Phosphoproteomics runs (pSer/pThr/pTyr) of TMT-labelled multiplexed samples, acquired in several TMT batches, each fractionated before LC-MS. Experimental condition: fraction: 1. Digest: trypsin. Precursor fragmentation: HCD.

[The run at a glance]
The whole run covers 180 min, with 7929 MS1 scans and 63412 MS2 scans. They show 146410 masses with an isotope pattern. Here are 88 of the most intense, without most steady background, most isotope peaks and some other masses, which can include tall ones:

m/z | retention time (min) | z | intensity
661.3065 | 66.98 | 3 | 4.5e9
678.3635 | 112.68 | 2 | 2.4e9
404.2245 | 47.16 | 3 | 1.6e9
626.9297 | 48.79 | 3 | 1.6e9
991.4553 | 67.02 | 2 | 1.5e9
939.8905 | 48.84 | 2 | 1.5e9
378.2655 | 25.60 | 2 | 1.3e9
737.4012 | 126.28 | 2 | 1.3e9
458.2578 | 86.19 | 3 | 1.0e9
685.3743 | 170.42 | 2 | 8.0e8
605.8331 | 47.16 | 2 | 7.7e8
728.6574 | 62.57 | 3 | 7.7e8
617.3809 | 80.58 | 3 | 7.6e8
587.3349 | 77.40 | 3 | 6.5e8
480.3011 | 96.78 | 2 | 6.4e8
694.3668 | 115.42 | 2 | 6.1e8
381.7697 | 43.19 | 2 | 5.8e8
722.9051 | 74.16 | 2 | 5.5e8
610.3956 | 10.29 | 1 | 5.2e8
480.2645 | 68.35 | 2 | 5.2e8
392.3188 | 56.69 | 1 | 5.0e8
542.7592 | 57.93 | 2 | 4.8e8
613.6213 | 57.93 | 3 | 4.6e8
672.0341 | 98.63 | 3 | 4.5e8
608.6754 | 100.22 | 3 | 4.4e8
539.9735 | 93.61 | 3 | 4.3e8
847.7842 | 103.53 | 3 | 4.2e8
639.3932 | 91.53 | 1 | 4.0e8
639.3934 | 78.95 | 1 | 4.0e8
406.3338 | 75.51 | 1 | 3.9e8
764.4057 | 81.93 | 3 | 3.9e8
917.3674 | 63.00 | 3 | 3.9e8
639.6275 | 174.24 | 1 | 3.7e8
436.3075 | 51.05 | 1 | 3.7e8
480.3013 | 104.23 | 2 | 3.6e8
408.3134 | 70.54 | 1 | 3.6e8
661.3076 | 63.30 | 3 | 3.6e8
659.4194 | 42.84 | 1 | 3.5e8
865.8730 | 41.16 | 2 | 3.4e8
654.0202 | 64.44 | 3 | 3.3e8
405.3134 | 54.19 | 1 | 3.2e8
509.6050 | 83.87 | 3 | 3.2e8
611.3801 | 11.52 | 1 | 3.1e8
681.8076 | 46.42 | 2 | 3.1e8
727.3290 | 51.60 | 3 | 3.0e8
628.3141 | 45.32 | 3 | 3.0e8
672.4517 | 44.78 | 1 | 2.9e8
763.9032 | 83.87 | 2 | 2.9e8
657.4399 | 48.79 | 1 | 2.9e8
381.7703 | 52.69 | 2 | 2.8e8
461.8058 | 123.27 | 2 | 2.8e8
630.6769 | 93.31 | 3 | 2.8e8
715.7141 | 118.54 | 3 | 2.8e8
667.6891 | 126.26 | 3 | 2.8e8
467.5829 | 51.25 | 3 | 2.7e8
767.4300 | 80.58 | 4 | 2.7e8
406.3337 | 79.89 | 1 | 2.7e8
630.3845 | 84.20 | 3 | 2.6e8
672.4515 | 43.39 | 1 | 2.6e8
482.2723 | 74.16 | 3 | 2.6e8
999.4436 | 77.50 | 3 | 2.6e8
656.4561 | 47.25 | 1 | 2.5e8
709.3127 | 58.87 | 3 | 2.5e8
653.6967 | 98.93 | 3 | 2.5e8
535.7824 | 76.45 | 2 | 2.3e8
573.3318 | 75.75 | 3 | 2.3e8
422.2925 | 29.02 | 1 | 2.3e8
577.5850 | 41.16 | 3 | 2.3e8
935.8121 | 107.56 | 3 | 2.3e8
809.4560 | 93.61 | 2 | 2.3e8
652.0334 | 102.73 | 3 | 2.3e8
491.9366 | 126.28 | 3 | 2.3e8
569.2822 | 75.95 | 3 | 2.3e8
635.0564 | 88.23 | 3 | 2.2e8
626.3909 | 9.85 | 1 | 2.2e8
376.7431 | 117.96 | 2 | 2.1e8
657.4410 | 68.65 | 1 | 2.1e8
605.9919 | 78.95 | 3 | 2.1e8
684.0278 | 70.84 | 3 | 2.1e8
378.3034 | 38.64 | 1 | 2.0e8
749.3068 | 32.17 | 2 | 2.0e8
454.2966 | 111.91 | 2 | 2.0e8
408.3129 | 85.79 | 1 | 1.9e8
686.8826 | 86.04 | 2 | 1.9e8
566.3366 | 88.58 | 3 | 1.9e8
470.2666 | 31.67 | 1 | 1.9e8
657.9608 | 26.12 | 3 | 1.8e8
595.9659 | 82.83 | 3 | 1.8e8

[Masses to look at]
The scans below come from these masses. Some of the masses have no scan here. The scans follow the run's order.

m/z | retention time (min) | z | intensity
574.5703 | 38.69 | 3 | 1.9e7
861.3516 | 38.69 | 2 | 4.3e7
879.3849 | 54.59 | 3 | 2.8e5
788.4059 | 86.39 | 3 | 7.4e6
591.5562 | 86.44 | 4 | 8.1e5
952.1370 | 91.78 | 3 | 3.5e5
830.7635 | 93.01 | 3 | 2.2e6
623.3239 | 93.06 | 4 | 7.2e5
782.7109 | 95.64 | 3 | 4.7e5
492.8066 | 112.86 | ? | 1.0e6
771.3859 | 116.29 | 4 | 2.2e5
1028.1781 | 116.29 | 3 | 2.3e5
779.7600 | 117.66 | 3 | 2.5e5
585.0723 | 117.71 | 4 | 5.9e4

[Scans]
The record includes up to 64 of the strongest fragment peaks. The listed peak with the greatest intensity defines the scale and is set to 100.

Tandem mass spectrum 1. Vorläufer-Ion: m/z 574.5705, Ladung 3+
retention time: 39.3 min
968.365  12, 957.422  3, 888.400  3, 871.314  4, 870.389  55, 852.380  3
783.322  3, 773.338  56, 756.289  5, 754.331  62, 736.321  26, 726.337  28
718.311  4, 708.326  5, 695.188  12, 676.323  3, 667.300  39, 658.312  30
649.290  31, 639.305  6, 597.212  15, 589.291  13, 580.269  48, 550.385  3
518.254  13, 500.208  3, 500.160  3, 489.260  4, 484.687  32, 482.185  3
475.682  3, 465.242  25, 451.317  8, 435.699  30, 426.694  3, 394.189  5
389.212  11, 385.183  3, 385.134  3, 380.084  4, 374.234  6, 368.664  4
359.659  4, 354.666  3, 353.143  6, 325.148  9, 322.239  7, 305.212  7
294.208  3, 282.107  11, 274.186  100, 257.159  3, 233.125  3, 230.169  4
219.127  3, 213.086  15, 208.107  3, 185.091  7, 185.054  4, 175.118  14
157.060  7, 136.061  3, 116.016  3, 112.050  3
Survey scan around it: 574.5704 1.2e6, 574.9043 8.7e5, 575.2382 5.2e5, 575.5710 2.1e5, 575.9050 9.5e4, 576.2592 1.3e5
Peptide call: [TMTpro]-C[Carbamidomethyl]DSSPDS[Phospho]AEDVR (prob. 99%)
Identified fragments:
175.118,y(1)
274.186,y(2)
389.212,y(3)
518.254,y(4)
589.291,y(5)
756.289,y(6)
871.314,y(7)
968.365,y(8)
484.687,y(8)++
465.242,b(1)
580.269,b(2)
667.300,b(3)
754.331,b(4)
257.159,y(2)-NH3
658.312,y(6)-H3PO4
773.338,y(7)-H3PO4
870.389,y(8)-H3PO4
435.699,y(8)-H3PO4++
475.682,y(8)-H2O++
957.422,y(9)-H3PO4
649.290,b(3)-H2O
736.321,b(4)-H2O
639.305,a(3)
726.337,a(4)
185.091,internal-SP
213.086,internal-PD
380.084,internal-PDS[Phospho]
695.188,internal-PDS[Phospho]AED
305.212,tag ion

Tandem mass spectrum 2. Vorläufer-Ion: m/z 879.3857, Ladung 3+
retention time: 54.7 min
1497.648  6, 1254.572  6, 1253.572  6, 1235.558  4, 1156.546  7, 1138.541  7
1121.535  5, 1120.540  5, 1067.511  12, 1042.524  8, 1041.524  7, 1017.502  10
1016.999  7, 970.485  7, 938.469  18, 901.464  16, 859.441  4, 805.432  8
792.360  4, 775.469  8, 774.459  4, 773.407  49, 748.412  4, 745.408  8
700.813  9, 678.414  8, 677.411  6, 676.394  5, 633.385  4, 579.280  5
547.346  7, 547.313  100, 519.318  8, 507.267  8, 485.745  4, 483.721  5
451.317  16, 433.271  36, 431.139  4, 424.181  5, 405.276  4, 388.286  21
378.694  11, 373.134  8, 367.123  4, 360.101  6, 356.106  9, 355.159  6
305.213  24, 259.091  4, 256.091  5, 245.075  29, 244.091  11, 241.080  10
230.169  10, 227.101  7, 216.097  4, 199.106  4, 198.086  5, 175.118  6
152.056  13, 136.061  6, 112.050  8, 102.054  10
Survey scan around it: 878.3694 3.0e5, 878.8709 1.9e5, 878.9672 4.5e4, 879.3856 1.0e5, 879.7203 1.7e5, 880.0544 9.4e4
Peptide call: [TMTpro]-QNPEQS[Phospho]ADEDAEK[TMTpro]NEED (prob. 99%)
Identified fragments:
938.469,y(5)
1067.511,y(6)
1138.541,y(7)
1253.572,y(8)
1497.648,y(10)
433.271,b(1)
547.313,b(2)
773.407,b(4)
901.464,b(5)
245.075,y(2)-H2O
1120.540,y(7)-H2O
1235.558,y(8)-H2O
970.485,b(6)-H3PO4
1041.524,b(7)-H3PO4
1156.546,b(8)-H3PO4
1016.999,b(13)-H3PO4++
405.276,a(1)
519.318,a(2)
745.408,a(4)
199.106,internal-PE-CO
216.097,internal-NE-CO
227.101,internal-PE
241.080,internal-EE-H2O
244.091,internal-NE
259.091,internal-EE
355.159,internal-PEQ
360.101,internal-DED
373.134,internal-NEE
431.139,internal-ADED
547.346,internal-K[TMTpro]N
633.385,internal-AEK[TMTpro]
676.394,internal-EK[TMTpro]N
748.412,internal-DAEK[TMTpro]
805.432,internal-EK[TMTpro]NE
102.054,imm E
305.213,tag ion
1017.502,b(13)-H3PO4++ 13C
1042.524,b(7)-H3PO4 13C
1121.535,y(7)-H2O 13C
1254.572,y(8) 13C

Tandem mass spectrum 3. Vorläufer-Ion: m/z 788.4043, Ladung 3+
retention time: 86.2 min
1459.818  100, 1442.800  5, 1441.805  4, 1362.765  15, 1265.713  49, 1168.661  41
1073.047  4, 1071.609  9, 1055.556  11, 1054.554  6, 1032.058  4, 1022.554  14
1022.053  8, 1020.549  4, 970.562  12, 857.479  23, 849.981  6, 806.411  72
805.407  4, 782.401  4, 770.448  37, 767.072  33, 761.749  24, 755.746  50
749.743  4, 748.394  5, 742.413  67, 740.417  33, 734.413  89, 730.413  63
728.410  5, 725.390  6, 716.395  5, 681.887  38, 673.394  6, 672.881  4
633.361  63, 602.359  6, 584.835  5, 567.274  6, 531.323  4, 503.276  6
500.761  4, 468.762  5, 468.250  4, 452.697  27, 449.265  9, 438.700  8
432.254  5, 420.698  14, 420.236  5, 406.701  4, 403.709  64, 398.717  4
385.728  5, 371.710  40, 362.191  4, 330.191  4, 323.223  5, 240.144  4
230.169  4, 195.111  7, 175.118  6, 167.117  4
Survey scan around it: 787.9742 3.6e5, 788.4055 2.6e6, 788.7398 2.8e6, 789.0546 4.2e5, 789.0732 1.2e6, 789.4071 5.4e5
Peptide call: [TMTpro]-M[Oxidation]DRT[Phospho]PPPPTLSPAAVTVGR (prob. 99%)
Identified fragments:
175.118,y(1)
432.254,y(4)
531.323,y(5)
602.359,y(6)
673.394,y(7)
770.448,y(8)
385.728,y(8)++
857.479,y(9)
970.562,y(10)
1071.609,y(11)
1168.661,y(12)
584.835,y(12)++
1265.713,y(13)
633.361,y(13)++
1362.765,y(14)
681.887,y(14)++
1459.818,y(15)
730.413,y(15)++
567.274,b(2)
362.191,b(3)++
452.697,b(4)++
420.236,y(9)-H2O++
672.881,y(14)-H2O++
1441.805,y(15)-H2O
1442.800,y(15)-NH3
849.981,y(17)-H3PO4++
503.276,b(2)-CH4SO
806.411,b(4)-H3PO4
403.709,b(4)-H3PO4++
500.761,b(6)-H3PO4++
748.394,b(11)-H3PO4++
755.746,p-H3PO4+++
767.072,p-CH4SO+++
782.401,p-H2O+++
167.117,internal-PP-CO
195.111,internal-PP

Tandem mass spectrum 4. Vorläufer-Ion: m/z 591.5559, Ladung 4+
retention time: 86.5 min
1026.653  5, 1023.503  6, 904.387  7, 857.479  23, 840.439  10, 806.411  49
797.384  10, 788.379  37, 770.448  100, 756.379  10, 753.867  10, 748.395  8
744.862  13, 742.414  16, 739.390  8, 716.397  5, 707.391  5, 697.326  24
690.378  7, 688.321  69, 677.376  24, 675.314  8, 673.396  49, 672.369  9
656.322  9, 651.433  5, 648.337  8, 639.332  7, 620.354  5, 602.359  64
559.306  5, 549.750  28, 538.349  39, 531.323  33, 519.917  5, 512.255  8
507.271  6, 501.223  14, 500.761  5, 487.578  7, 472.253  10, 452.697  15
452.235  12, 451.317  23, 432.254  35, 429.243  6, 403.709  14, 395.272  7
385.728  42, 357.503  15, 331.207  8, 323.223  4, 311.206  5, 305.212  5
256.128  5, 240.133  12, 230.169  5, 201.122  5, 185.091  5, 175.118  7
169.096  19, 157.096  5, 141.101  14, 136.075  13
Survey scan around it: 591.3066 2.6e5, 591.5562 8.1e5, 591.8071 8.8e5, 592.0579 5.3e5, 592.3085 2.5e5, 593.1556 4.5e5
The same neutral mass as scan 3, in a different charge state and at about the same time. Recurring here: that scan's y(1), y(4), y(5), y(6), y(7), y(8), y(8)++ and y(9).
Peptide call: [TMTpro]-M[Oxidation]DRT[Phospho]PPPPTLSPAAVTVGR (prob. 80%)
Identified fragments:
175.118,y(1)
331.207,y(3)
432.254,y(4)
531.323,y(5)
602.359,y(6)
673.396,y(7)
770.448,y(8)
385.728,y(8)++
857.479,y(9)
429.243,y(9)++
904.387,b(4)
452.697,b(4)++
501.223,b(5)++
549.750,b(6)++
697.326,b(9)++
753.867,b(10)++
797.384,b(11)++
806.411,b(4)-H3PO4
403.709,b(4)-H3PO4++
452.235,b(5)-H3PO4++
500.761,b(6)-H3PO4++
648.337,b(9)-H3PO4++
688.321,b(9)-H2O++
744.862,b(10)-H2O++
748.395,b(11)-H3PO4++
788.379,b(11)-H2O++
141.101,internal-PA-CO
157.096,internal-VG
169.096,internal-PA
185.091,internal-SP
201.122,internal-LS
240.133,internal-PAA
256.128,internal-SPA
305.212,tag ion

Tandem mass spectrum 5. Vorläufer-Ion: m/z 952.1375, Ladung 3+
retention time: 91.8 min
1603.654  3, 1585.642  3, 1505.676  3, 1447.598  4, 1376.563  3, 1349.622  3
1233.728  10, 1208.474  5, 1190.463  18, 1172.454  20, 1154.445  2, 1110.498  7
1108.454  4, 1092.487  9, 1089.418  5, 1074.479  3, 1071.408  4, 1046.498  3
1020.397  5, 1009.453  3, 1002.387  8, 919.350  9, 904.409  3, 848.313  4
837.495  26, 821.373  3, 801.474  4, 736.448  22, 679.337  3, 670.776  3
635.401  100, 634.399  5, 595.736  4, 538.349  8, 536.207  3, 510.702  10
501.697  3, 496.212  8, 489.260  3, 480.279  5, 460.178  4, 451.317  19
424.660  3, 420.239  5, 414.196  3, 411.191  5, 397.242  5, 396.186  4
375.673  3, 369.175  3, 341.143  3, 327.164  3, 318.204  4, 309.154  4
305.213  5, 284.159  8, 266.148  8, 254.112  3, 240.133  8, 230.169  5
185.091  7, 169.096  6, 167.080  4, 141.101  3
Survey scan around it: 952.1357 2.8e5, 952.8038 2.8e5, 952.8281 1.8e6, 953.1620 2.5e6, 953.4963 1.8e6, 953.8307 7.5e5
Peptide call: [TMTpro]-DS[Phospho]M[Oxidation]NATSTPAASSPSVLTTPSK[TMTpro] (prob. 99%)
Identified fragments:
451.317,y(1)
538.349,y(2)
635.401,y(3)
318.204,y(3)++
736.448,y(4)
837.495,y(5)
1233.728,y(9)
420.239,b(1)
848.313,b(4)
919.350,b(5)
1020.397,b(6)
1208.474,b(8)
1376.563,b(10)
1447.598,b(11)
489.260,b(2)-H3PO4
821.373,b(5)-H3PO4
1002.387,b(6)-H2O
1009.453,b(7)-H3PO4
1089.418,b(7)-H2O
1110.498,b(8)-H3PO4
1190.463,b(8)-H2O
1349.622,b(11)-H3PO4
1603.654,b(13)-H2O
141.101,internal-PA-CO
167.080,internal-SP-H2O
169.096,internal-PA
185.091,internal-SP
240.133,internal-PAA
266.148,internal-PSV-H2O
284.159,internal-PSV
327.164,internal-PAAS
397.242,internal-PSVL
414.196,internal-PAASS
305.213,tag ion

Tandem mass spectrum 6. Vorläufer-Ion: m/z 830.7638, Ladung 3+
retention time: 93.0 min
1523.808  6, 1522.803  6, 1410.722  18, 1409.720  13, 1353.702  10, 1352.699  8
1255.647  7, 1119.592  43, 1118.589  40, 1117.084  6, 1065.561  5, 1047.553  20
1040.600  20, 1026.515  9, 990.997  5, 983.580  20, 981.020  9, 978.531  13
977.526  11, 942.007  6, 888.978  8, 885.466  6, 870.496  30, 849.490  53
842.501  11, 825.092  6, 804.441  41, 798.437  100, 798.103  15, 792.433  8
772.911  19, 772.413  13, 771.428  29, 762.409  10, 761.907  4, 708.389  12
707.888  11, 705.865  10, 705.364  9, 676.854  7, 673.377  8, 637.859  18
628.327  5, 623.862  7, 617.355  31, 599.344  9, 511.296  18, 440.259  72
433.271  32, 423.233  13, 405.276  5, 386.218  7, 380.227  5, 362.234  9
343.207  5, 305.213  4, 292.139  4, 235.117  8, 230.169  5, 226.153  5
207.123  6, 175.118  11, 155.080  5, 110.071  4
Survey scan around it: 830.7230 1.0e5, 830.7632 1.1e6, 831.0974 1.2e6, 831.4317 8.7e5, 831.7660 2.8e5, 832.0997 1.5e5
Peptide call: [TMTpro]-GAPSPGVLGPHAS[Phospho]EPQLAPPAR (prob. 99%)
Identified fragments:
175.118,y(1)
343.207,y(3)
440.259,y(4)
511.296,y(5)
849.490,y(8)
978.531,y(9)
362.234,b(1)
433.271,b(2)
617.355,b(4)
771.428,b(6)
870.496,b(7)
983.580,b(8)
1040.600,b(9)
637.859,b(11)++
673.377,b(12)++
423.233,y(4)-NH3
1047.553,y(10)-H3PO4
1118.589,y(11)-H3PO4
1255.647,y(12)-H3PO4
628.327,y(12)-H3PO4++
1352.699,y(13)-H3PO4
676.854,y(13)-H3PO4++
1409.720,y(14)-H3PO4
705.364,y(14)-H3PO4++
1522.803,y(15)-H3PO4
761.907,y(15)-H3PO4++
599.344,b(4)-H2O
707.888,b(13)-H3PO4++
772.413,b(14)-H3PO4++
405.276,a(2)
842.501,a(7)
798.103,p-H3PO4+++
825.092,p-NH3+++
155.080,internal-PG
207.123,internal-PH-CO
235.117,internal-PH
292.139,internal-GPH
110.071,imm H
305.213,tag ion
705.865,y(14)-H3PO4++ 13C
708.389,b(13)-H3PO4++ 13C
772.911,b(14)-H3PO4++ 13C
1119.592,y(11)-H3PO4 13C
1353.702,y(13)-H3PO4 13C
1410.722,y(14)-H3PO4 13C
1523.808,y(15)-H3PO4 13C

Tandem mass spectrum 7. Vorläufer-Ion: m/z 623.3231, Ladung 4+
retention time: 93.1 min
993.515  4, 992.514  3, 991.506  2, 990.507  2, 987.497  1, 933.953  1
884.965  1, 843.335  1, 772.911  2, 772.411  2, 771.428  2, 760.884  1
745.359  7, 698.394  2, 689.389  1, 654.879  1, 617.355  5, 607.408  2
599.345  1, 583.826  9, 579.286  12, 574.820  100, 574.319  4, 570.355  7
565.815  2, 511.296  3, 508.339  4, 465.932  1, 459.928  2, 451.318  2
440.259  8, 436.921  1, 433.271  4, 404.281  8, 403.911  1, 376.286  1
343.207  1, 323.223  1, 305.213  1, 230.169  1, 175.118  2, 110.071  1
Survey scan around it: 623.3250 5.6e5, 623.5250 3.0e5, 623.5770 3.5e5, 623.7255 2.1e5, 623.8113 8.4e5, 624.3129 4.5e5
Same neutral mass as scan 6, at another charge and at about the same time. Shared peaks include that scan's b(2), b(4), b(6), y(1), y(3), y(4) and y(5).
Peptide call: [TMTpro]-GAPSPGVLGPHAS[Phospho]EPQLAPPAR (prob. 80%)
Identified fragments:
175.118,y(1)
343.207,y(3)
440.259,y(4)
511.296,y(5)
433.271,b(2)
617.355,b(4)
771.428,b(6)
933.953,b(16)++
599.345,b(4)-H2O
772.411,b(14)-H3PO4++
884.965,b(16)-H3PO4++
110.071,imm H
305.213,tag ion
772.911,b(14)-H3PO4++ 13C

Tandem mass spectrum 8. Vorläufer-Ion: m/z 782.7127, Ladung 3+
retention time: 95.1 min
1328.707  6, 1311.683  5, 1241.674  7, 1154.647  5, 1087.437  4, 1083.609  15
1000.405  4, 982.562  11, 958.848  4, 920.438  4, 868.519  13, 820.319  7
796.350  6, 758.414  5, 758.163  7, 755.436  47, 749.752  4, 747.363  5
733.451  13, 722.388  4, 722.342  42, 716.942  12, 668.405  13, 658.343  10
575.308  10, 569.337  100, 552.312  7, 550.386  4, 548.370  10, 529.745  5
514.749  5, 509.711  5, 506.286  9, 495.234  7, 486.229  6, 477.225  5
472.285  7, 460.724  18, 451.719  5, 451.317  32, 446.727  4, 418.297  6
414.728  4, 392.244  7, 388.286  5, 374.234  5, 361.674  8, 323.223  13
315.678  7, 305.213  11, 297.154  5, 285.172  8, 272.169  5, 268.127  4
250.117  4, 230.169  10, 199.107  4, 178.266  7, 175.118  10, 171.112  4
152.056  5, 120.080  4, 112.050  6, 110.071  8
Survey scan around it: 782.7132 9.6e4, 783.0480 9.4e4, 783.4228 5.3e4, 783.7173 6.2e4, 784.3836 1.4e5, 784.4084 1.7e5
Peptide call: [TMTpro]-SNS[Phospho]M[Oxidation]PTSSATNLSVPPSLR (prob. 98%)
Identified fragments:
175.118,y(1)
472.285,y(4)
569.337,y(5)
285.172,y(5)++
668.405,y(6)
755.436,y(7)
868.519,y(8)
982.562,y(9)
1083.609,y(10)
1154.647,y(11)
1241.674,y(12)
1328.707,y(13)
392.244,b(1)
506.286,b(2)
820.319,b(4)
552.312,y(5)-NH3
1311.683,y(13)-NH3
575.308,b(3)-H3PO4
722.342,b(4)-H3PO4
920.438,b(6)-H3PO4
1000.405,b(6)-H2O
1087.437,b(7)-H2O
171.112,internal-PT-CO
199.107,internal-PT
305.213,tag ion

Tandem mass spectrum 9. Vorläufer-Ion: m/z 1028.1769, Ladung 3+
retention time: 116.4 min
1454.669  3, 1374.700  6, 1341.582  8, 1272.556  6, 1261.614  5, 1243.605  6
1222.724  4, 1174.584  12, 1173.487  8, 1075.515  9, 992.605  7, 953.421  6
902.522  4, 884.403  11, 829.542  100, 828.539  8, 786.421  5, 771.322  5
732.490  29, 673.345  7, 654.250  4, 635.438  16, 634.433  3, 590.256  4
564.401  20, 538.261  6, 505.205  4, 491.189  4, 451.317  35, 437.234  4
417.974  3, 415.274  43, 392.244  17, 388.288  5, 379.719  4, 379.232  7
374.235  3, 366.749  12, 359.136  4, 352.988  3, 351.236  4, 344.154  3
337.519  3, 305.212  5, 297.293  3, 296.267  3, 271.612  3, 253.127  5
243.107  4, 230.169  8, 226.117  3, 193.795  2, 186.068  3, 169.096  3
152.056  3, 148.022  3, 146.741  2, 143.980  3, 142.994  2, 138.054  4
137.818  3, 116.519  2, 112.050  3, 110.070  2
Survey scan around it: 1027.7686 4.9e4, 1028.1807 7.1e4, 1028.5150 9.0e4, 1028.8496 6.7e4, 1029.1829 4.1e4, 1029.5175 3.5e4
Peptide call: [TMTpro]-SPS[Phospho]DISSDVSIQM[Oxidation]TQNYPPAIK[TMTpro] (prob. 95%)
Identified fragments:
451.317,y(1)
564.401,y(2)
635.438,y(3)
732.490,y(4)
366.749,y(4)++
829.542,y(5)
415.274,y(5)++
992.605,y(6)
392.244,b(1)
771.322,b(4)
884.403,b(5)
1173.487,b(8)
1272.556,b(9)
673.345,b(4)-H3PO4
786.421,b(5)-H3PO4
953.421,b(6)-H2O
1075.515,b(8)-H3PO4
1174.584,b(9)-H3PO4
1261.614,b(10)-H3PO4
1341.582,b(10)-H2O
1374.700,b(11)-H3PO4
1454.669,b(11)-H2O
169.096,internal-PA
243.107,internal-QN
344.154,internal-TQN
379.232,internal-PPAI
491.189,internal-M[Oxidation]TQN
505.205,internal-QM[Oxidation]TQ
305.212,tag ion

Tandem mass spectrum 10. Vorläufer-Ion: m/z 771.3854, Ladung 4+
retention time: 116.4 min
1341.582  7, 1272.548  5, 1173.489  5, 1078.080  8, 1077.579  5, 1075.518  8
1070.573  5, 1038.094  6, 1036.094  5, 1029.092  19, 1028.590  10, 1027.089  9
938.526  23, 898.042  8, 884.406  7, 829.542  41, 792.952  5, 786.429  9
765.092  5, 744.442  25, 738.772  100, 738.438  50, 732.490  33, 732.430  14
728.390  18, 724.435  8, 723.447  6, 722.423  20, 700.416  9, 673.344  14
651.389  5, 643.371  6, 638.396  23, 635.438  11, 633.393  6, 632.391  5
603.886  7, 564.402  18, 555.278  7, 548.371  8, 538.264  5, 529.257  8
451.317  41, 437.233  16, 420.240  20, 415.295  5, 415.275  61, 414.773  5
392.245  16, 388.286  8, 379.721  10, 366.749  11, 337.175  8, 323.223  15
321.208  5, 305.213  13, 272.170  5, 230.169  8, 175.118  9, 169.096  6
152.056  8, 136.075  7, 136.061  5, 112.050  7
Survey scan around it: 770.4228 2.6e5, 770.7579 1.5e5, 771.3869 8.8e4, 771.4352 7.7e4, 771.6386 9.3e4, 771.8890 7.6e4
Same neutral mass as scan 9, in a different charge state and at about the same time. Recurring here: that scan's b(8), y(1), y(2), y(3), y(4), y(4)++, y(5) and y(5)++.
Peptide call: [TMTpro]-SPS[Phospho]DISSDVSIQM[Oxidation]TQNYPPAIK[TMTpro] (prob. 85%)
Identified fragments:
451.317,y(1)
564.402,y(2)
635.438,y(3)
732.490,y(4)
366.749,y(4)++
829.542,y(5)
415.275,y(5)++
392.245,b(1)
884.406,b(5)
1173.489,b(8)
673.344,b(4)-H3PO4
786.429,b(5)-H3PO4
1075.518,b(8)-H3PO4
1341.582,b(10)-H2O
136.075,imm Y
305.213,tag ion

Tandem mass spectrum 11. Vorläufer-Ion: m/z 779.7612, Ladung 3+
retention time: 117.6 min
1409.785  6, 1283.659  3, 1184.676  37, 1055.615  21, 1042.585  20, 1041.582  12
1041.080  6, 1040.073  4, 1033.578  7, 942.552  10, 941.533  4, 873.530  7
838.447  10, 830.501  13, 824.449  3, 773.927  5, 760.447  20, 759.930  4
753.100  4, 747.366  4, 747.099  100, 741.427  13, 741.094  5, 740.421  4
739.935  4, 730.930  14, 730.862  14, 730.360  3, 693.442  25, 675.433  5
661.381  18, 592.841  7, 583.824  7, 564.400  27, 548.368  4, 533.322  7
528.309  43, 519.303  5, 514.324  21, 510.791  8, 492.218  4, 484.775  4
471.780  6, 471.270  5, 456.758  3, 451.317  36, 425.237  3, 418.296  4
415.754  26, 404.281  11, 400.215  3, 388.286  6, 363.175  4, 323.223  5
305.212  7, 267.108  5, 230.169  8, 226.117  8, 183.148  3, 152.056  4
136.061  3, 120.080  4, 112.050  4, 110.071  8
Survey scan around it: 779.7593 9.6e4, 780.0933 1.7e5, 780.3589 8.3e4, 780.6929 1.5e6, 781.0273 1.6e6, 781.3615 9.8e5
Peptide call: [TMTpro]-VEQVLS[Phospho]LEPQHELK[TMTpro] (prob. 99%)
Identified fragments:
451.317,y(1)
564.400,y(2)
693.442,y(3)
830.501,y(4)
415.754,y(4)++
1055.615,y(6)
528.309,y(6)++
404.281,b(1)
533.322,b(2)
661.381,b(3)
760.447,b(4)
873.530,b(5)
675.433,y(3)-H2O
941.533,y(5)-NH3
471.270,y(5)-NH3++
519.303,y(6)-H2O++
583.824,y(7)-H2O++
740.421,y(10)-H3PO4++
942.552,b(6)-H3PO4
1409.785,b(10)-H3PO4
773.927,b(11)-H3PO4++
838.447,b(12)-H3PO4++
747.099,p-H3PO4+++
226.117,internal-PQ
267.108,internal-HE
363.175,internal-PQH
492.218,internal-EPQH
110.071,imm H
305.212,tag ion

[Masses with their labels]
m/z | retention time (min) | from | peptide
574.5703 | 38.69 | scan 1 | [TMTpro]-C[Carbamidomethyl]DSSPDS[Phospho]AEDVR
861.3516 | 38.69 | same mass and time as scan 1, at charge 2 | [TMTpro]-C[Carbamidomethyl]DSSPDS[Phospho]AEDVR
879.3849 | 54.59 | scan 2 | [TMTpro]-QNPEQS[Phospho]ADEDAEK[TMTpro]NEED
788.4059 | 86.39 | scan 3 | [TMTpro]-M[Oxidation]DRT[Phospho]PPPPTLSPAAVTVGR
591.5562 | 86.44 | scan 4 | [TMTpro]-M[Oxidation]DRT[Phospho]PPPPTLSPAAVTVGR (uncertain)
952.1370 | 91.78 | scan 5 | [TMTpro]-DS[Phospho]M[Oxidation]NATSTPAASSPSVLTTPSK[TMTpro]
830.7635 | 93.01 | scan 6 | [TMTpro]-GAPSPGVLGPHAS[Phospho]EPQLAPPAR
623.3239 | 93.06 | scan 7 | [TMTpro]-GAPSPGVLGPHAS[Phospho]EPQLAPPAR (uncertain)
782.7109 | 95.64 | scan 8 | [TMTpro]-SNS[Phospho]M[Oxidation]PTSSATNLSVPPSLR
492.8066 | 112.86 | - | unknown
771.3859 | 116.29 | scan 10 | [TMTpro]-SPS[Phospho]DISSDVSIQM[Oxidation]TQNYPPAIK[TMTpro]
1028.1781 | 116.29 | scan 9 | [TMTpro]-SPS[Phospho]DISSDVSIQM[Oxidation]TQNYPPAIK[TMTpro]
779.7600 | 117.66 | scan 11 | [TMTpro]-VEQVLS[Phospho]LEPQHELK[TMTpro]
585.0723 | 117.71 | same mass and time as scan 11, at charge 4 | [TMTpro]-VEQVLS[Phospho]LEPQHELK[TMTpro]